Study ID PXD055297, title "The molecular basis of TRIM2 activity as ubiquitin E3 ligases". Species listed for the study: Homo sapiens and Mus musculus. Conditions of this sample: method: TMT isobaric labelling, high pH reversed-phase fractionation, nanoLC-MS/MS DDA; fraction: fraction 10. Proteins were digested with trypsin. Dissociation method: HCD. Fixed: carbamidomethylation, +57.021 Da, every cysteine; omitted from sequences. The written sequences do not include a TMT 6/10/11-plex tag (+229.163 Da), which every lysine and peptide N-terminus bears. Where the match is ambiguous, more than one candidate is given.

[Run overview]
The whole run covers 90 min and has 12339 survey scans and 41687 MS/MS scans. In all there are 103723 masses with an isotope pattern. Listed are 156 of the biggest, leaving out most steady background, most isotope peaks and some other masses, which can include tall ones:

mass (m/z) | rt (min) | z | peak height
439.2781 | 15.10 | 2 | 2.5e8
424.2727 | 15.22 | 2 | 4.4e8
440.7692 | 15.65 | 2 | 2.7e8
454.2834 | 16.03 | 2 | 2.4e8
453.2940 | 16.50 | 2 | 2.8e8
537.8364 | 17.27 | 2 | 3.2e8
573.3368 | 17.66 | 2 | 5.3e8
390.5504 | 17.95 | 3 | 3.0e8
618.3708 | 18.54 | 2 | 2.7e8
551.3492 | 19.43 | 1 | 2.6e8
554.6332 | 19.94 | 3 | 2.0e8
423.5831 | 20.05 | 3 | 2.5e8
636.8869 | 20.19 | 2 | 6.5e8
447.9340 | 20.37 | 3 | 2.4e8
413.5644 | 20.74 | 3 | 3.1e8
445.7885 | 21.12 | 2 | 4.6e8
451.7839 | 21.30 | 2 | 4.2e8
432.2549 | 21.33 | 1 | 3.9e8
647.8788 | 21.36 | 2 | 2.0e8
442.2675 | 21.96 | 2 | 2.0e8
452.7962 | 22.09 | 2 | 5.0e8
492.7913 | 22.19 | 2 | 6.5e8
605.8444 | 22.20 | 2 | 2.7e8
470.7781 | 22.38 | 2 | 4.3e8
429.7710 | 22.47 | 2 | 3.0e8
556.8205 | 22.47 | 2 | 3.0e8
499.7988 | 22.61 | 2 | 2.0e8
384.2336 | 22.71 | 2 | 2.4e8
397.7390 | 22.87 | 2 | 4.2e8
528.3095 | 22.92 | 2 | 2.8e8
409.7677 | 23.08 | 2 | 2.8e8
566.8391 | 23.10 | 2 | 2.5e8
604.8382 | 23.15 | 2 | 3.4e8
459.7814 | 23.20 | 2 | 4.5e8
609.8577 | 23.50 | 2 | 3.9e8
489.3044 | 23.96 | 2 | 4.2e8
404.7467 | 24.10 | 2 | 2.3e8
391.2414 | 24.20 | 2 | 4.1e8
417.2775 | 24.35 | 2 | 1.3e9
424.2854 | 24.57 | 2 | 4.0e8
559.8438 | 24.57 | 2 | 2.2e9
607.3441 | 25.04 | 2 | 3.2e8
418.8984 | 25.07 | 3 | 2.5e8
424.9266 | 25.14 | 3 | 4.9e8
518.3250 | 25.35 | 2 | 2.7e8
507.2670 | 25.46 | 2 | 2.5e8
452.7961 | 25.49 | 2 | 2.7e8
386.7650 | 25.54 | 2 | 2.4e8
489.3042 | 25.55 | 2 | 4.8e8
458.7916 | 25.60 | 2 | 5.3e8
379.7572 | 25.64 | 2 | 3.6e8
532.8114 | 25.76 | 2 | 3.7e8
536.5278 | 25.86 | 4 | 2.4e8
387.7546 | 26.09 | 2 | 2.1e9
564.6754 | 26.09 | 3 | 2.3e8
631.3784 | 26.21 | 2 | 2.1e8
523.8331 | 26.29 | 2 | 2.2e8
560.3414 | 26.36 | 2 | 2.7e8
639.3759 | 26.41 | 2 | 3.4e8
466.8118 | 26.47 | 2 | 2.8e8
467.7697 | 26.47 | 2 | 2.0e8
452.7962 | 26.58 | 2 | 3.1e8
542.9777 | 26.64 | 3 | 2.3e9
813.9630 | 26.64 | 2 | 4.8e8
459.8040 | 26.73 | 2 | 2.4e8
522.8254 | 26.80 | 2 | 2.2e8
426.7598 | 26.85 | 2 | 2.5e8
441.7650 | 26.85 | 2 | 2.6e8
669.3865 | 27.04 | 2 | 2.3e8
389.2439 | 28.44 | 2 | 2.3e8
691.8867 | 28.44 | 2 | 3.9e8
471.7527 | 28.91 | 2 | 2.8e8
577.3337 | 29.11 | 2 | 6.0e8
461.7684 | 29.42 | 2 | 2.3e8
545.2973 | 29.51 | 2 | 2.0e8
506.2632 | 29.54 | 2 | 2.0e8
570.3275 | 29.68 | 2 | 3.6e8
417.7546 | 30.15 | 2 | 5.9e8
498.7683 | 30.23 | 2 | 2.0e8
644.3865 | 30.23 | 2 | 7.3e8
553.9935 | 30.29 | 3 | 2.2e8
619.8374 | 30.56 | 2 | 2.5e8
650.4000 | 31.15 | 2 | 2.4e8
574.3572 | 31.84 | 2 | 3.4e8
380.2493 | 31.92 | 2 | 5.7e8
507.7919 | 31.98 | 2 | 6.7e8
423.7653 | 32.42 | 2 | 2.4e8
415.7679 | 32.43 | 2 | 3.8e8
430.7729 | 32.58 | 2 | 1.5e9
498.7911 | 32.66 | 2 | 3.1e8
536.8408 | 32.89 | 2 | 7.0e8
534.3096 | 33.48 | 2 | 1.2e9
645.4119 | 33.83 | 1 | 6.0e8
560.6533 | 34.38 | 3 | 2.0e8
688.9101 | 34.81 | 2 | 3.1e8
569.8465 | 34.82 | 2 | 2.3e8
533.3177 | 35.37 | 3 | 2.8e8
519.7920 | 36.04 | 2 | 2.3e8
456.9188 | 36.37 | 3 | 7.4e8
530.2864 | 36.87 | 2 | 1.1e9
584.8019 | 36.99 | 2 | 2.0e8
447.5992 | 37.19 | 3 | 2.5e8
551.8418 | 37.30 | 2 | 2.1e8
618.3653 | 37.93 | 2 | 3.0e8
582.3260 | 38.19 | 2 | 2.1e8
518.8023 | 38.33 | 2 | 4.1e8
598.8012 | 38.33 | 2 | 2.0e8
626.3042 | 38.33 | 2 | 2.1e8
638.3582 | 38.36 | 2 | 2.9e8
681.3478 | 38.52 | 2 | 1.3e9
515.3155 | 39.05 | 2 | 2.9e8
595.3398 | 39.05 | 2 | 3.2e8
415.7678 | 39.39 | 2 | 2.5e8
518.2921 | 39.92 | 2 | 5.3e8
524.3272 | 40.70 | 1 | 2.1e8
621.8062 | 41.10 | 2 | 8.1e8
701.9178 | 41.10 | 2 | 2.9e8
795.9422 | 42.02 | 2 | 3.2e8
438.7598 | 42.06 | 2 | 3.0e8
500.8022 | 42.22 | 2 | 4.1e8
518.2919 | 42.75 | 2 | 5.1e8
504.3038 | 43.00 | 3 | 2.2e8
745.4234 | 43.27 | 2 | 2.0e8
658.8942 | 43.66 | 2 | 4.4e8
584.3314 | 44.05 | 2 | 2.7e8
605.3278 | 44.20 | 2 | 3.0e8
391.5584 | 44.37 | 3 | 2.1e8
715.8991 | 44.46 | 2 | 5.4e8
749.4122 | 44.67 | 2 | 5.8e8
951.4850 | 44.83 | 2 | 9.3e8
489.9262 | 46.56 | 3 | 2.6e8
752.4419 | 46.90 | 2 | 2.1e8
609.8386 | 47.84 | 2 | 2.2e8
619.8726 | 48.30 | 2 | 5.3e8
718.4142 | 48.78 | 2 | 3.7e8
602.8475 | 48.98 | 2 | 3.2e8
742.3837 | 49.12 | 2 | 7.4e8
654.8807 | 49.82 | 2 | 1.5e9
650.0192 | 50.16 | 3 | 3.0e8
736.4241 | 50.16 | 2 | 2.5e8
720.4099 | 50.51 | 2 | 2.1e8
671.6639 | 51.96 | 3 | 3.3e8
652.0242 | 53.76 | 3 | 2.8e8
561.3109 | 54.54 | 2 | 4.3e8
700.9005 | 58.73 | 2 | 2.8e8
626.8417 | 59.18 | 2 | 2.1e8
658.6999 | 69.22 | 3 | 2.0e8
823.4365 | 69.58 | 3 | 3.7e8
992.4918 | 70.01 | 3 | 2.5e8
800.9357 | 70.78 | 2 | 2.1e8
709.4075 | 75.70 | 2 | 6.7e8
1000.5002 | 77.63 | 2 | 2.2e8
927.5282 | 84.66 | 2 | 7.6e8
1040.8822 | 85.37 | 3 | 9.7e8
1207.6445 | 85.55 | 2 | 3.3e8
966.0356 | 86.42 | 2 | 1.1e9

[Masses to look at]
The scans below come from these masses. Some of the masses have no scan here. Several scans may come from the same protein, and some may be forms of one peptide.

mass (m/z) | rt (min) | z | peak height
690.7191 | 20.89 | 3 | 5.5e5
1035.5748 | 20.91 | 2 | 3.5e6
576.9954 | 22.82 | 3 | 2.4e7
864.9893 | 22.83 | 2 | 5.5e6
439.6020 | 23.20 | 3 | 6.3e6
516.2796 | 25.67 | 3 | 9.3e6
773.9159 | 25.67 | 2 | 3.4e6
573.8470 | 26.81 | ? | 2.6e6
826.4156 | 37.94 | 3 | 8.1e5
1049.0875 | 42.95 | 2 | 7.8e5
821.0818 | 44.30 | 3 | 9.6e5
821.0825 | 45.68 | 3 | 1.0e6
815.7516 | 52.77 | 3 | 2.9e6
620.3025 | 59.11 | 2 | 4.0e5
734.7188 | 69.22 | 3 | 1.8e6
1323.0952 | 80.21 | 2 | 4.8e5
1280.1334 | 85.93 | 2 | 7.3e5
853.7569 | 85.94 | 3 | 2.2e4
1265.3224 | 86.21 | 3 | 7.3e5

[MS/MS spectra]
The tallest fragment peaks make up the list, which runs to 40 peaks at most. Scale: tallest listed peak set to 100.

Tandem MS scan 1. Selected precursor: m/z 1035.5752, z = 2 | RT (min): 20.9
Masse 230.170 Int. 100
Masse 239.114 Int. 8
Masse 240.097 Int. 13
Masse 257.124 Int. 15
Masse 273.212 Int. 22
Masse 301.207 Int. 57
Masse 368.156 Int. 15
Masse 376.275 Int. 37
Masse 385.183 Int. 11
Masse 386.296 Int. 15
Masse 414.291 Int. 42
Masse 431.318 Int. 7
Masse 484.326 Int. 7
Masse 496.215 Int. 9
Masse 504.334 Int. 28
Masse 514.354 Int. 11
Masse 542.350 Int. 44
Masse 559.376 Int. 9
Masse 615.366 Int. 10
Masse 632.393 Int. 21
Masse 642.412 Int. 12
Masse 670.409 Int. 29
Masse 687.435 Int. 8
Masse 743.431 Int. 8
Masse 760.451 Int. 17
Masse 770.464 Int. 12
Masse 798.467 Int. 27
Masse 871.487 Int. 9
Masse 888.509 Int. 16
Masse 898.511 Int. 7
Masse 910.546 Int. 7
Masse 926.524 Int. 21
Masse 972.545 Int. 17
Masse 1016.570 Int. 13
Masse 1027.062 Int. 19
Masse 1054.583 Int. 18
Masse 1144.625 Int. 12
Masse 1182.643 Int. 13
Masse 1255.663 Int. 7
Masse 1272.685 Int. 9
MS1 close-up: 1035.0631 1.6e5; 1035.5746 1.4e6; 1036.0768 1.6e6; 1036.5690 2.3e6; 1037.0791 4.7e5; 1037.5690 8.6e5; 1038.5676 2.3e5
Best candidate: ALQQQQQQQQQQK
Confidence: 0.99
Fragment annotation:
* 230.17 = tag ion
* 257.12 = internal-QQ
* 273.21 = a(1)
* 301.21 = b(1)
* 376.28 = y(1)
* 385.18 = internal-QQQ
* 386.30 = a(2)
* 414.29 = b(2)
* 504.33 = y(2)
* 514.35 = a(3)
* 542.35 = b(3)
* 615.37 = y(3)-NH3
* 632.39 = y(3)
* 642.41 = a(4)
* 670.41 = b(4)
* 743.43 = y(4)-NH3
* 760.45 = y(4)
* 798.47 = b(5)
* 871.49 = y(5)-NH3
* 888.51 = y(5)
* 926.52 = b(6)
* 1016.57 = y(6)
* 1027.06 = prec-NH3++
* 1054.58 = b(7)
* 1144.63 = y(7)
* 1182.64 = b(8)
* 1255.66 = y(8)-NH3
* 1272.69 = y(8)

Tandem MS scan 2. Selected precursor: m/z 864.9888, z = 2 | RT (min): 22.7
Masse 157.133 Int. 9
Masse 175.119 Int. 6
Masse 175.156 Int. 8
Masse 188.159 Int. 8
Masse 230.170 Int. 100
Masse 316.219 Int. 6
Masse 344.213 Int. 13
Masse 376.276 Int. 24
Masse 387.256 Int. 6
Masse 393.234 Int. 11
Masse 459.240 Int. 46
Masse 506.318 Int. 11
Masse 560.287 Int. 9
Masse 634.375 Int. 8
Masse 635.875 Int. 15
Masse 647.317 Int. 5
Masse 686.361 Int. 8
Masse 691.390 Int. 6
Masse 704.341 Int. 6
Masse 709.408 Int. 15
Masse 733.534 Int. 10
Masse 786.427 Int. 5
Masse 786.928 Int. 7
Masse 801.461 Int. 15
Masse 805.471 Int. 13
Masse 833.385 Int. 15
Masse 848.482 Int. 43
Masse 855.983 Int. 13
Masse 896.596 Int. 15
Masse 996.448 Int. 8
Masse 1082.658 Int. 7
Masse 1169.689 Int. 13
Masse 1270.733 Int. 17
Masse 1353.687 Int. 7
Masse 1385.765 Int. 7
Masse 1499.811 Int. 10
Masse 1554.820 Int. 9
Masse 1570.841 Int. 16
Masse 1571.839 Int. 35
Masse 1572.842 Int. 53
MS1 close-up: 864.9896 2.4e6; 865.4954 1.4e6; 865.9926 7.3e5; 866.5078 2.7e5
Best candidate: NDTSGEYKK
Confidence: 0.99
Fragment annotation:
* 230.17 = tag ion
* 316.22 = a(1)
* 344.21 = b(1)
* 376.28 = y(1)
* 459.24 = b(2)
* 560.29 = b(3)
* 635.88 = y(7)++
* 647.32 = b(4)
* 704.34 = b(5)
* 733.53 = y(2)
* 833.39 = b(6)
* 855.98 = prec-H2O++
* 896.60 = y(3)
* 996.45 = b(7)
* 1082.66 = y(5)
* 1169.69 = y(6)
* 1270.73 = y(7)
* 1385.77 = y(8)

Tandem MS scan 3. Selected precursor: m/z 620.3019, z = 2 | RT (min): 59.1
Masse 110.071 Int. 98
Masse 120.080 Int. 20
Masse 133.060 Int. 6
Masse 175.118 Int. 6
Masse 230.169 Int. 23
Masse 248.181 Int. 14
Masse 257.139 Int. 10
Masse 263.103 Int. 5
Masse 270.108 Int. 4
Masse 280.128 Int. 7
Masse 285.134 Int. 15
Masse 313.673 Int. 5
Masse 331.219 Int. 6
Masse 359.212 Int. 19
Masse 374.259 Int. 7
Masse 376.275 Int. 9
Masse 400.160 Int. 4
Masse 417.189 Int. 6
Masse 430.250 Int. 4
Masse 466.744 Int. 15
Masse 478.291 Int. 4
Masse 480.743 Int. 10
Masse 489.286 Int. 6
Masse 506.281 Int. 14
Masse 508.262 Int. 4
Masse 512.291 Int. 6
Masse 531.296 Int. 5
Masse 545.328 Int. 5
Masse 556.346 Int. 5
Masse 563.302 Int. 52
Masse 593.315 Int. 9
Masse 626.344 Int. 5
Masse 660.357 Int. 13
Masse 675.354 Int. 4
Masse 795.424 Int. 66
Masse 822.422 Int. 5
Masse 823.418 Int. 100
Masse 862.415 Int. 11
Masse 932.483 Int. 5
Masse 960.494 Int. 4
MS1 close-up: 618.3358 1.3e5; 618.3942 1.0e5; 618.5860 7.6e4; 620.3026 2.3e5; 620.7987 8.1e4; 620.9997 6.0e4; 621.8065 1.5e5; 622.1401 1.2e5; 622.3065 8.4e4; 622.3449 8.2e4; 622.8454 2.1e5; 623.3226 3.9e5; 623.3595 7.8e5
Best candidate: EFGPYHFN
Confidence: 0.99
Fragment annotation:
* 110.07 = H immonium
* 120.08 = F immonium
* 133.06 = y(1)
* 230.17 = tag ion
* 257.14 = internal-HF-CO
* 263.10 = y(2)-NH3
* 280.13 = y(2)
* 285.13 = internal-HF
* 331.22 = a(1)
* 359.21 = b(1)
* 400.16 = y(3)-NH3
* 417.19 = y(3)
* 478.29 = a(2)
* 480.74 = b(6)++
* 506.28 = b(2)
* 563.30 = b(3)
* 660.36 = b(4)
* 795.42 = a(5)
* 823.42 = b(5)

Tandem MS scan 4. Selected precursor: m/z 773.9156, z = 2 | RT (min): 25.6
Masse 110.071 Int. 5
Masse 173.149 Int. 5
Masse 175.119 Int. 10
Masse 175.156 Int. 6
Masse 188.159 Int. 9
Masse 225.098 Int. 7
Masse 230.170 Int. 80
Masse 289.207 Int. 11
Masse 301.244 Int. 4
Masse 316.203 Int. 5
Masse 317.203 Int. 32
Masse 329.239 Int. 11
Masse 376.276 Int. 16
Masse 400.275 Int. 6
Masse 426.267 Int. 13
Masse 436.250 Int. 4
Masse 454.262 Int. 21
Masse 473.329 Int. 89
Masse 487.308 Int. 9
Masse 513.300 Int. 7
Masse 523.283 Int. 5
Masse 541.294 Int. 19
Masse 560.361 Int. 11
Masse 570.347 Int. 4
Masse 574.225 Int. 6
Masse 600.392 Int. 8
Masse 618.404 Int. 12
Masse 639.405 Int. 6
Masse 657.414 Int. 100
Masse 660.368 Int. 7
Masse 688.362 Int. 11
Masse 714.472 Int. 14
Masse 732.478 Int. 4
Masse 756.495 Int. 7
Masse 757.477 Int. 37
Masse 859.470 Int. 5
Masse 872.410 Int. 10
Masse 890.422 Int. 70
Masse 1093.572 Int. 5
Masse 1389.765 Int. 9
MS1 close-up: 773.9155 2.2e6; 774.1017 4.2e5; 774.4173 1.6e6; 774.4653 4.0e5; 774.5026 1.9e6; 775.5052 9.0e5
Best candidate: SHSFSDPSPK
Confidence: 0.99
Fragment annotation:
* 110.07 = H immonium
* 225.10 = internal-HS
* 230.17 = tag ion
* 289.21 = a(1)
* 317.20 = b(1)
* 376.28 = y(1)
* 426.27 = a(2)
* 436.25 = b(2)-H2O
* 454.26 = b(2)
* 473.33 = y(2)
* 513.30 = a(3)
* 523.28 = b(3)-H2O
* 541.29 = b(3)
* 560.36 = y(3)
* 639.41 = y(4)-H2O
* 657.41 = y(4)
* 660.37 = a(4)
* 688.36 = b(4)
* 859.47 = y(6)
* 872.41 = b(6)-H2O
* 890.42 = b(6)
* 1093.57 = y(8)

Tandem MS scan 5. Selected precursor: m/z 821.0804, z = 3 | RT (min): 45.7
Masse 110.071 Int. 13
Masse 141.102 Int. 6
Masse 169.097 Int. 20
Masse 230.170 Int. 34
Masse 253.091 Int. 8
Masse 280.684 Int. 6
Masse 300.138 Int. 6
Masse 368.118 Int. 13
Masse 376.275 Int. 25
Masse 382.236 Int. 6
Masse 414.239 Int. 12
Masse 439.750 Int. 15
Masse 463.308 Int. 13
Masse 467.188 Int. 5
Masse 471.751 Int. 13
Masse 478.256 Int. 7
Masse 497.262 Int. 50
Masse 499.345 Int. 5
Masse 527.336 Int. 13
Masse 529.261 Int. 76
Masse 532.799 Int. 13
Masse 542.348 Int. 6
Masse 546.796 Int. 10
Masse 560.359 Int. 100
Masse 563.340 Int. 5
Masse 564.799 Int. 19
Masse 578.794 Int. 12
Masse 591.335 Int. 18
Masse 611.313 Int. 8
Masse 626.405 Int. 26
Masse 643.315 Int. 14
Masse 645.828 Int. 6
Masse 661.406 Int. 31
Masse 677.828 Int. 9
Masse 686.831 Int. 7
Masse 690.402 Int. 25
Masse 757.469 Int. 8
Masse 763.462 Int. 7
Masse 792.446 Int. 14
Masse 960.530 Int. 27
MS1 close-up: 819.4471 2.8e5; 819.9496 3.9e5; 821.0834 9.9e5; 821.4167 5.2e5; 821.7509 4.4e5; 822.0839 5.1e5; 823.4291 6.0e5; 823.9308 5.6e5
Best candidate: TM[+15.9949]IVHDDVESEPAMTPSK
Confidence: 0.99
Fragment annotation:
* 110.07 = H immonium
* 141.10 = internal-PA-CO
* 169.10 = internal-PA
* 230.17 = tag ion
* 253.09 = internal-HD
* 280.68 = y(3)++
* 300.14 = internal-PAM
* 368.12 = internal-HDD
* 376.28 = y(1)
* 414.24 = b(5)++
* 463.31 = y(2)
* 467.19 = internal-VHDD
* 471.75 = b(6)++
* 478.26 = b(2)
* 527.34 = b(3)-CH4SO
* 529.26 = b(7)++
* 542.35 = y(3)-H2O
* 560.36 = y(3)
* 563.34 = a(3)
* 578.79 = b(8)++
* 591.34 = b(3)
* 626.41 = b(4)-CH4SO
* 643.32 = b(9)++
* 661.41 = y(4)
* 677.83 = b(10)-H2O++
* 686.83 = b(10)++
* 690.40 = b(4)
* 763.46 = b(5)-CH4SO
* 792.45 = y(5)
* 960.53 = y(7)

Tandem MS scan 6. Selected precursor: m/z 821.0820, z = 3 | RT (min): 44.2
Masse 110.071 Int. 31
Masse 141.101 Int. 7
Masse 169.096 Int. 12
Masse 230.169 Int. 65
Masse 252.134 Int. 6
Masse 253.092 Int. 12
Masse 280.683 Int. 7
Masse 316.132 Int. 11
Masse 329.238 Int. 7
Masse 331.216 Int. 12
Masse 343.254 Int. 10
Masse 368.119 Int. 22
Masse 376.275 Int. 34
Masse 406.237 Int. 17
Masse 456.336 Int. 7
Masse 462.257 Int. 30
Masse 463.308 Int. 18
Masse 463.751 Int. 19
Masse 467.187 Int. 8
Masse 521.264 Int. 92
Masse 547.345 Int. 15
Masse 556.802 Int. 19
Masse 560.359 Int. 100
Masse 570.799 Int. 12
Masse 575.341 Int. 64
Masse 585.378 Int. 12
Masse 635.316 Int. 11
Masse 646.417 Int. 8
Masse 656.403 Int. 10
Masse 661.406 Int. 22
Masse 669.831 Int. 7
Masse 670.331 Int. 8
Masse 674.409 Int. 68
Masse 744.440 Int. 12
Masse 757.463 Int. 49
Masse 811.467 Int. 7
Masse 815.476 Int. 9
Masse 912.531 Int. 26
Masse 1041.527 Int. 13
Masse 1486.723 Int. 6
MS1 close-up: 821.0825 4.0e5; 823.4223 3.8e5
The same precursor as scan 5. A modification may sit on another residue here, which would move the fragments between the two sites. Recurring here: scan 5's y(1), y(2), y(3), y(3)++ and y(4).
Best candidate: TMIVHDDVESEPAM[+15.9949]TPSK
Confidence: 0.99
Fragment annotation:
* 110.07 = H immonium
* 141.10 = internal-PA-CO
* 169.10 = internal-PA
* 230.17 = tag ion
* 253.09 = internal-HD
* 280.68 = y(3)++
* 316.13 = internal-PAM[+15.9949]
* 331.22 = b(1)
* 368.12 = internal-HDD
* 376.28 = y(1)
* 406.24 = b(5)++
* 462.26 = b(2)
* 463.31 = y(2)
* 463.75 = b(6)++
* 467.19 = internal-VHDD
* 521.26 = b(7)++
* 547.35 = a(3)
* 560.36 = y(3)
* 570.80 = b(8)++
* 575.34 = b(3)
* 635.32 = b(9)++
* 646.42 = a(4)
* 656.40 = b(4)-H2O
* 661.41 = y(4)
* 669.83 = b(10)-H2O++
* 670.33 = b(10)-H2O++ isotope
* 674.41 = b(4)
* 744.44 = y(5)-CH4SO
* 811.47 = b(5)
* 815.48 = y(6)-CH4SO
* 912.53 = y(7)-CH4SO
* 1041.53 = b(7)

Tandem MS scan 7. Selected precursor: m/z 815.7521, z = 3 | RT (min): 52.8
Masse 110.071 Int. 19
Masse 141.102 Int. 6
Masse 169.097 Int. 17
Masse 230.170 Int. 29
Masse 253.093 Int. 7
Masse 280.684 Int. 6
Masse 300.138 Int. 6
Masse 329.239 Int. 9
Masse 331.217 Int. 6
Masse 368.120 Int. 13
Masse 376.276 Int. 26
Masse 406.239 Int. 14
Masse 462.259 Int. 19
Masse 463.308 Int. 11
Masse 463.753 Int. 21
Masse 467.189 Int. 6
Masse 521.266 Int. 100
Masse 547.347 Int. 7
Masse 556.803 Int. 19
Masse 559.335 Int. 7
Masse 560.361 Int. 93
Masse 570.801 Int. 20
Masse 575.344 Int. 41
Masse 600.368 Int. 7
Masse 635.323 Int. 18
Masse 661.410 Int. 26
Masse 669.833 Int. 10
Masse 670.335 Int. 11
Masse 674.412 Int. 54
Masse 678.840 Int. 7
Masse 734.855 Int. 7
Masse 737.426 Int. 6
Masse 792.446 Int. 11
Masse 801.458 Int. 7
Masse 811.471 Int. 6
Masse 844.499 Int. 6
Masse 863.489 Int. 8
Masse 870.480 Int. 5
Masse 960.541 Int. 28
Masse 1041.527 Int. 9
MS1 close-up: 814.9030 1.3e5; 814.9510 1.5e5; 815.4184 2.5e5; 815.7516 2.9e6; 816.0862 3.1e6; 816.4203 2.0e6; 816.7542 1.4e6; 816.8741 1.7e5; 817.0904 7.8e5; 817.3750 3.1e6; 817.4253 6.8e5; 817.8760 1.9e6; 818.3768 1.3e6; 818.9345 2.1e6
Against scan 5, this peptide measures about 15.98 Da lighter. The peaks in common include that scan's y(1), y(2), y(3), y(3)++, y(4), y(5) and y(7). Shifted by that mass, divided by the ion's charge: that scan's b(2) to 462.26, b(3) to 575.34, b(4) to 674.41, b(5)++ to 406.24, b(6)++ to 463.75.
Best candidate: TMIVHDDVESEPAMTPSK
Confidence: 0.99
Fragment annotation:
* 110.07 = H immonium
* 141.10 = internal-PA-CO
* 169.10 = internal-PA
* 230.17 = tag ion
* 253.09 = internal-HD
* 280.68 = y(3)++
* 300.14 = internal-PAM
* 331.22 = b(1)
* 368.12 = internal-HDD
* 376.28 = y(1)
* 406.24 = b(5)++
* 462.26 = b(2)
* 463.31 = y(2)
* 463.75 = b(6)++
* 467.19 = internal-VHDD
* 521.27 = b(7)++
* 547.35 = a(3)
* 560.36 = y(3)
* 570.80 = b(8)++
* 575.34 = b(3)
* 635.32 = b(9)++
* 661.41 = y(4)
* 669.83 = b(10)-H2O++
* 670.34 = b(10)-H2O++ isotope
* 674.41 = b(4)
* 678.84 = b(10)++
* 792.45 = y(5)
* 811.47 = b(5)
* 863.49 = y(6)
* 960.54 = y(7)
* 1041.53 = b(7)

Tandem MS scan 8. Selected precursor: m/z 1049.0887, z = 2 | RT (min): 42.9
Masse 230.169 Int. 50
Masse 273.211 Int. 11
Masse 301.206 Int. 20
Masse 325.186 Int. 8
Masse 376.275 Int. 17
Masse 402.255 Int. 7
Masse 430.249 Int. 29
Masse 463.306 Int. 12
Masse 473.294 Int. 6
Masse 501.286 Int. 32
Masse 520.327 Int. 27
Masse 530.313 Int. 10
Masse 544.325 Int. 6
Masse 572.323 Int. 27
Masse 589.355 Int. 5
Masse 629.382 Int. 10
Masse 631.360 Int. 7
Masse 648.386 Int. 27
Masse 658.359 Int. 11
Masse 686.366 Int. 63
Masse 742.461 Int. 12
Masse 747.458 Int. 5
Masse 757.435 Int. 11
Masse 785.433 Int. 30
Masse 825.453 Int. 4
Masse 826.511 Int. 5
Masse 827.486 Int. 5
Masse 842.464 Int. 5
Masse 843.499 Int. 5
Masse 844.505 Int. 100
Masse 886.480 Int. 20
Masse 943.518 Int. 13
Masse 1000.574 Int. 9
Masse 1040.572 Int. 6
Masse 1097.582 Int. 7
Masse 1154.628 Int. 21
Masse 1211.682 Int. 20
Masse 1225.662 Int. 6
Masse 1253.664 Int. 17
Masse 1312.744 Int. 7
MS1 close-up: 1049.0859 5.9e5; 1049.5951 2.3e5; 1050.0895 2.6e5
Best candidate: AEAANVTGPGGVPVQGSK
Confidence: 0.99
Fragment annotation:
* 230.17 = tag ion
* 273.21 = a(1)
* 301.21 = b(1)
* 325.19 = internal-PVQ
* 376.28 = y(1)
* 402.26 = a(2)
* 430.25 = b(2)
* 463.31 = y(2)
* 473.29 = a(3)
* 501.29 = b(3)
* 520.33 = y(3)
* 544.33 = a(4)
* 572.32 = b(4)
* 631.36 = y(4)-NH3
* 648.39 = y(4)
* 686.37 = b(5)
* 747.46 = y(5)
* 757.44 = a(6)
* 785.43 = b(6)
* 825.45 = y(16)-H2O++
* 827.49 = y(6)-NH3
* 844.51 = y(6)
* 886.48 = b(7)
* 1097.58 = b(10)
* 1211.68 = y(11)
* 1225.66 = a(12)
* 1253.66 = b(12)
* 1312.74 = y(12)

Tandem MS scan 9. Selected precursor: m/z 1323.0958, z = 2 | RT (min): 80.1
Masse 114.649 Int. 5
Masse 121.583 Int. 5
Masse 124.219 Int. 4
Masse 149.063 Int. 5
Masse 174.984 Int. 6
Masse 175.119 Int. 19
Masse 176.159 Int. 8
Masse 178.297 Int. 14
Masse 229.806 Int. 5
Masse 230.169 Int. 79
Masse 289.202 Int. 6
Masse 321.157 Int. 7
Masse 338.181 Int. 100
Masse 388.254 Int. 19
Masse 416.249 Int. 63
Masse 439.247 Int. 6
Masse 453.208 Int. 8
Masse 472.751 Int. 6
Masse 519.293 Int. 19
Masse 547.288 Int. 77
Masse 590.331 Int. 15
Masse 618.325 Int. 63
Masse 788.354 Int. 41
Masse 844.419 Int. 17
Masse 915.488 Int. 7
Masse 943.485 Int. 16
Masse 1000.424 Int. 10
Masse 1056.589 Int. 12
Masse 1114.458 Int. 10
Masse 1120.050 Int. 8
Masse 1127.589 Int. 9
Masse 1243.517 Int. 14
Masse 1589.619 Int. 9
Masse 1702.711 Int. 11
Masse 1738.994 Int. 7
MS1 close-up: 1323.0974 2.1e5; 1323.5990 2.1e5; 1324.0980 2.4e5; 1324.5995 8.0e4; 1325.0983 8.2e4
Best candidate: WMAPEVIACDENPDATYDYR
Confidence: 0.99
Fragment annotation:
* 175.12 = y(1)
* 230.17 = tag ion
* 321.16 = y(2)-NH3
* 338.18 = y(2)
* 388.25 = a(1)
* 416.25 = b(1)
* 453.21 = y(3)
* 519.29 = a(2)
* 547.29 = b(2)
* 590.33 = a(3)
* 618.33 = b(3)
* 788.35 = y(6)
* 844.42 = b(5)
* 915.49 = a(6)
* 943.49 = b(6)
* 1243.52 = y(10)
* 1589.62 = y(13)
* 1702.71 = y(14)

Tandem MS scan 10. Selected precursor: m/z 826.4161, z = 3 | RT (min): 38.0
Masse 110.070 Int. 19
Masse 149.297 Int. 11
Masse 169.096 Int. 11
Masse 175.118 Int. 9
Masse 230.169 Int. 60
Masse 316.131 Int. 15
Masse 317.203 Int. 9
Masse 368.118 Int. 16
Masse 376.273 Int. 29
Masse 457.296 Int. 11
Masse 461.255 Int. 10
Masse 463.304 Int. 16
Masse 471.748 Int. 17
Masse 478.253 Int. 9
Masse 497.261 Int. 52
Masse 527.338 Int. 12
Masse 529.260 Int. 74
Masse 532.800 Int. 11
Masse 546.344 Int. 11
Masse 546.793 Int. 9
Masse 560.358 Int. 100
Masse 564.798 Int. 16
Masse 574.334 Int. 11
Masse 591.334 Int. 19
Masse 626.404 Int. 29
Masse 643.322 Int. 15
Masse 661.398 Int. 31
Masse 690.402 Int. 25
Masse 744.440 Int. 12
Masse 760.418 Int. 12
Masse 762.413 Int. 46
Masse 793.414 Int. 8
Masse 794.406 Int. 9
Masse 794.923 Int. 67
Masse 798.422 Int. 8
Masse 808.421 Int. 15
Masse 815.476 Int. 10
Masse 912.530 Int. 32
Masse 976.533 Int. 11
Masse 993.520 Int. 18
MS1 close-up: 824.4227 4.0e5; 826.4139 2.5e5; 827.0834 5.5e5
Relative to scan 6, the neutral mass is about 16.00 Da heavier. Shared peaks include scan 6's y(1), y(2), y(3) and y(4). Shifted by that mass, divided by the ion's charge: that scan's b(2) to 478.25, b(3) to 591.33, b(4) to 690.40, b(6)++ to 471.75, b(7)++ to 529.26.
Best candidate: TM[+15.9949]IVHDDVESEPAM[+15.9949]TPSK
Confidence: 0.99
Fragment annotation:
* 110.07 = H immonium
* 169.10 = internal-PA
* 230.17 = tag ion
* 316.13 = internal-PAM[+15.9949]
* 368.12 = internal-HDD
* 376.27 = y(1)
* 463.30 = y(2)
* 471.75 = b(6)++
* 478.25 = b(2)
* 527.34 = b(3)-CH4SO
* 529.26 = b(7)++
* 560.36 = y(3)
* 591.33 = b(3)
* 626.40 = b(4)-CH4SO
* 643.32 = b(9)++
* 661.40 = y(4)
* 690.40 = b(4)
* 744.44 = y(5)-CH4SO
* 815.48 = y(6)-CH4SO
* 912.53 = y(7)-CH4SO
* 976.53 = y(7)
* 993.52 = b(7)-CH4SO

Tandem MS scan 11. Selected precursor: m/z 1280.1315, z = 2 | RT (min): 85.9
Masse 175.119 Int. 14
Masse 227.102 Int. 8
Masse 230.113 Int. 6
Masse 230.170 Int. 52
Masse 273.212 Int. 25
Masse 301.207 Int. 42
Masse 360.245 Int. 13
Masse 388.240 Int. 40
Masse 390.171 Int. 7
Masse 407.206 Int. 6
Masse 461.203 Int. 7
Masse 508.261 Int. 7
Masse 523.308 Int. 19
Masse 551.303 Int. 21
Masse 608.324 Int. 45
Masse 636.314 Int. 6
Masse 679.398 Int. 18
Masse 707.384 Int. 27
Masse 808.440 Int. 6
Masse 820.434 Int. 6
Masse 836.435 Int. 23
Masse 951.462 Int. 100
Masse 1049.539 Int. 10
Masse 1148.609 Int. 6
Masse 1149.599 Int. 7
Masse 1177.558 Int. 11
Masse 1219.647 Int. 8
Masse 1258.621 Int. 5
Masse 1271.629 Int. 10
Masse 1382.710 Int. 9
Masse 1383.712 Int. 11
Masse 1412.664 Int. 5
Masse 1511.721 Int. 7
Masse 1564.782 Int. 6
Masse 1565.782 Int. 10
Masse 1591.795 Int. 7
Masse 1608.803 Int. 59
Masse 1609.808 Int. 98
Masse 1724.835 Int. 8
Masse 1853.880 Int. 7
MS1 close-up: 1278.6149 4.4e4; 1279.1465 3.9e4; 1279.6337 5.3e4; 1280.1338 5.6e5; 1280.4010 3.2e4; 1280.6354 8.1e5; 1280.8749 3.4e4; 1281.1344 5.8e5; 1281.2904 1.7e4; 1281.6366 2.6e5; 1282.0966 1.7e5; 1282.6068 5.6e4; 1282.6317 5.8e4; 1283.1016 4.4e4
Best candidate: ASYGVEDPEYAVTQLAQTTMR
Confidence: 0.99
Fragment annotation:
* 175.12 = y(1)
* 227.10 = internal-PE
* 230.11 = internal-TQ
* 230.17 = tag ion
* 273.21 = a(1)
* 301.21 = b(1)
* 360.25 = a(2)
* 388.24 = b(2)
* 407.21 = y(3)
* 461.20 = internal-PEYA
* 523.31 = a(3)
* 551.30 = b(3)
* 608.32 = b(4)
* 636.31 = y(5)
* 808.44 = a(6)
* 820.43 = y(7)
* 836.44 = b(6)
* 951.46 = b(7)
* 1049.54 = y(9)
* 1148.61 = y(10)
* 1177.56 = b(9)
* 1219.65 = y(11)
* 1271.63 = prec-NH3++
* 1382.71 = y(12)
* 1383.71 = y(12) isotope
* 1608.80 = y(14)
* 1609.81 = y(14) isotope

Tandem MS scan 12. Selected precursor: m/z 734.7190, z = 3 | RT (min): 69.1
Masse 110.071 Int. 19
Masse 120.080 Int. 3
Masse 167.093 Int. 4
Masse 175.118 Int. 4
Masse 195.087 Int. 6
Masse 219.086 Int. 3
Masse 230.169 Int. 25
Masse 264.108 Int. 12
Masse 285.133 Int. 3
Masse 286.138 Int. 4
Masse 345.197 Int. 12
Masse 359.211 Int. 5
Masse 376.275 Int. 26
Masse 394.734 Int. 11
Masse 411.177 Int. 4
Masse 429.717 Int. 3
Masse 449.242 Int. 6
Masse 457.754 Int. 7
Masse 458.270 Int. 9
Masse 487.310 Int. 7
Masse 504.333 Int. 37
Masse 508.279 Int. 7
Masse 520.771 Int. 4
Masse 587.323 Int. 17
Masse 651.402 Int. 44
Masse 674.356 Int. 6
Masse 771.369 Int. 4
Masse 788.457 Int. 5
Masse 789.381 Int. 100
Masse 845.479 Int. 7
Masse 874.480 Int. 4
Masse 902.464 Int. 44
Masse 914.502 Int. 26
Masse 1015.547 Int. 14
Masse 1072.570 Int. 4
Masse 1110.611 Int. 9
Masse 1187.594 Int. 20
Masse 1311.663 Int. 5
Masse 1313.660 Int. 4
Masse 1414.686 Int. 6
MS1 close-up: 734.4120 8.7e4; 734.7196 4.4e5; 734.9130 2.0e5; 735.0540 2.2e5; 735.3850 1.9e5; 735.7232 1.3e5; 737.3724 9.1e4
Best candidate: DLESDIIGDTS[-18.0106]GHFQK
Confidence: 0.90
Fragment annotation:
* 110.07 = H immonium
* 120.08 = F immonium
* 167.09 = internal-GH-CO
* 195.09 = internal-GH
* 230.17 = tag ion
* 264.11 = internal-S[-18.0106]GH
* 285.13 = internal-HF
* 286.14 = internal-IGD
* 345.20 = b(1)
* 376.28 = y(1)
* 394.73 = y(4)++
* 411.18 = internal-S[-18.0106]GHF
* 449.24 = y(6)-NH3++
* 457.75 = y(6)++
* 487.31 = y(2)-NH3
* 504.33 = y(2)
* 508.28 = y(7)++
* 587.32 = b(3)
* 651.40 = y(3)
* 674.36 = b(4)
* 771.37 = b(5)-H2O
* 788.46 = y(4)
* 789.38 = b(5)
* 845.48 = y(5)
* 902.46 = b(6)
* 914.50 = y(6)
* 1015.55 = b(7)
* 1072.57 = b(8)
* 1187.59 = b(9)
* 1414.69 = b(12)

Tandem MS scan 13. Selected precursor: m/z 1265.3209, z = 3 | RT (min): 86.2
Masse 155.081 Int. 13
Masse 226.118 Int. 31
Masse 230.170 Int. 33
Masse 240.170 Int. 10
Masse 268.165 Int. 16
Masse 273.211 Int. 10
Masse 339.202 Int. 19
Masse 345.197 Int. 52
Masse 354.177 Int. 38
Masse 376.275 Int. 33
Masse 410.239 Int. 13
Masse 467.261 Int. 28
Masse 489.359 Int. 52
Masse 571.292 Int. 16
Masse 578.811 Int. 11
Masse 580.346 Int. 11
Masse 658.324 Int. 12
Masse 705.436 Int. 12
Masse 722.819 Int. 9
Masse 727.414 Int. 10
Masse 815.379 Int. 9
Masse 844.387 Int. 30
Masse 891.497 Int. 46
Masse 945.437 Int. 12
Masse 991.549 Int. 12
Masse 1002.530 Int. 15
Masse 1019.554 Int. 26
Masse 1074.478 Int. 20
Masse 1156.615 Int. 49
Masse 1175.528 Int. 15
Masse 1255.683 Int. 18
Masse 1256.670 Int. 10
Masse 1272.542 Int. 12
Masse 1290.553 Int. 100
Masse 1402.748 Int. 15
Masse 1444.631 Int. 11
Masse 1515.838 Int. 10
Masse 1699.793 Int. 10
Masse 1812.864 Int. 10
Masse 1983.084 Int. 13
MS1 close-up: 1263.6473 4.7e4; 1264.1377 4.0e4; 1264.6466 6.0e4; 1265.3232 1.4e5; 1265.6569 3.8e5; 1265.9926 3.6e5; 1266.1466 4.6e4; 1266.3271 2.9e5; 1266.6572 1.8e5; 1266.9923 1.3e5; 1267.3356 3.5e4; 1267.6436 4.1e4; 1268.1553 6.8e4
Best candidate: DPESGETETDPGLAALPQQLLFVHQGETDLK
Confidence: 0.99
Fragment annotation:
* 155.08 = internal-PG
* 226.12 = internal-PQ
* 230.17 = tag ion
* 268.17 = internal-PGL
* 339.20 = internal-LPQ
* 345.20 = b(1)
* 354.18 = internal-PQQ
* 376.28 = y(1)
* 410.24 = internal-ALPQ
* 467.26 = internal-LPQQ
* 489.36 = y(2)
* 571.29 = b(3)
* 578.81 = y(8)++
* 580.35 = internal-PQQLL
* 658.32 = b(4)
* 705.44 = y(4)
* 727.41 = internal-PQQLLF
* 844.39 = b(6)
* 891.50 = y(6)
* 945.44 = b(7)
* 991.55 = y(15)++
* 1002.53 = y(7)-NH3
* 1019.55 = y(7)
* 1074.48 = b(8)
* 1156.62 = y(8)
* 1175.53 = b(9)
* 1255.68 = y(9)
* 1272.54 = b(10)-H2O
* 1290.55 = b(10)
* 1402.75 = y(10)
* 1444.63 = b(12)
* 1515.84 = y(11)
* 1699.79 = b(15)
* 1812.86 = b(16)

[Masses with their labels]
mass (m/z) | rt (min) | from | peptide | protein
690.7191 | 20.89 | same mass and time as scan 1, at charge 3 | ALQQQQQQQQQQK | Gigyf2
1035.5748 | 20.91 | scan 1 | ALQQQQQQQQQQK | Gigyf2
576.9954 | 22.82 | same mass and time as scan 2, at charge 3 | NDTSGEYKK | Anxa6
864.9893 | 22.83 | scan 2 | NDTSGEYKK | Anxa6
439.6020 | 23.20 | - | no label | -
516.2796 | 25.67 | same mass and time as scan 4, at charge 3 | SHSFSDPSPK | Map4k4
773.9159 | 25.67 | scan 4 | SHSFSDPSPK | Map4k4
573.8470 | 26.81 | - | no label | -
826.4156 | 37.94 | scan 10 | TM[+15.9949]IVHDDVESEPAM[+15.9949]TPSK | Map4k4
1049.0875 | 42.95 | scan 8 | AEAANVTGPGGVPVQGSK | Ybx1
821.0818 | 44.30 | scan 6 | TMIVHDDVESEPAM[+15.9949]TPSK | Map4k4
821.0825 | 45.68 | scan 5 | TM[+15.9949]IVHDDVESEPAMTPSK | Map4k4
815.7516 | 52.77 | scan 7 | TMIVHDDVESEPAMTPSK | Map4k4
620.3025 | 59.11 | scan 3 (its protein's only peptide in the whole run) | EFGPYHFN | Gpx8 (rests on one peptide)
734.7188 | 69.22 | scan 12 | DLESDIIGDTS[-18.0106]GHFQK | Anxa6
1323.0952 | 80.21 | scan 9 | WMAPEVIACDENPDATYDYR | Map4k4 (or a close relative)
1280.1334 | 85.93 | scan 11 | ASYGVEDPEYAVTQLAQTTMR | Stoml2
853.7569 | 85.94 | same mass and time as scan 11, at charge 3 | ASYGVEDPEYAVTQLAQTTMR | Stoml2
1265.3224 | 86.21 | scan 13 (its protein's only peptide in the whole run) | DPESGETETDPGLAALPQQLLFVHQGETDLK | Grwd1 (rests on one peptide)

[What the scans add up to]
- Scans 2 and 12: 2 peptides of Annexin A6 (Anxa6, P14824). These scans cover residues 141-156 and 307-315 of its 673 residues.
- Scans 4, 5, 6, 7, 9 and 10: 3 peptides of Mitogen-activated protein kinase kinase kinase kinase 4 (Map4k4, P97820). These scans cover residues 193-212, 554-563 and 808-825 of its 1233 residues. 1 of the peptides could also come from a close relative.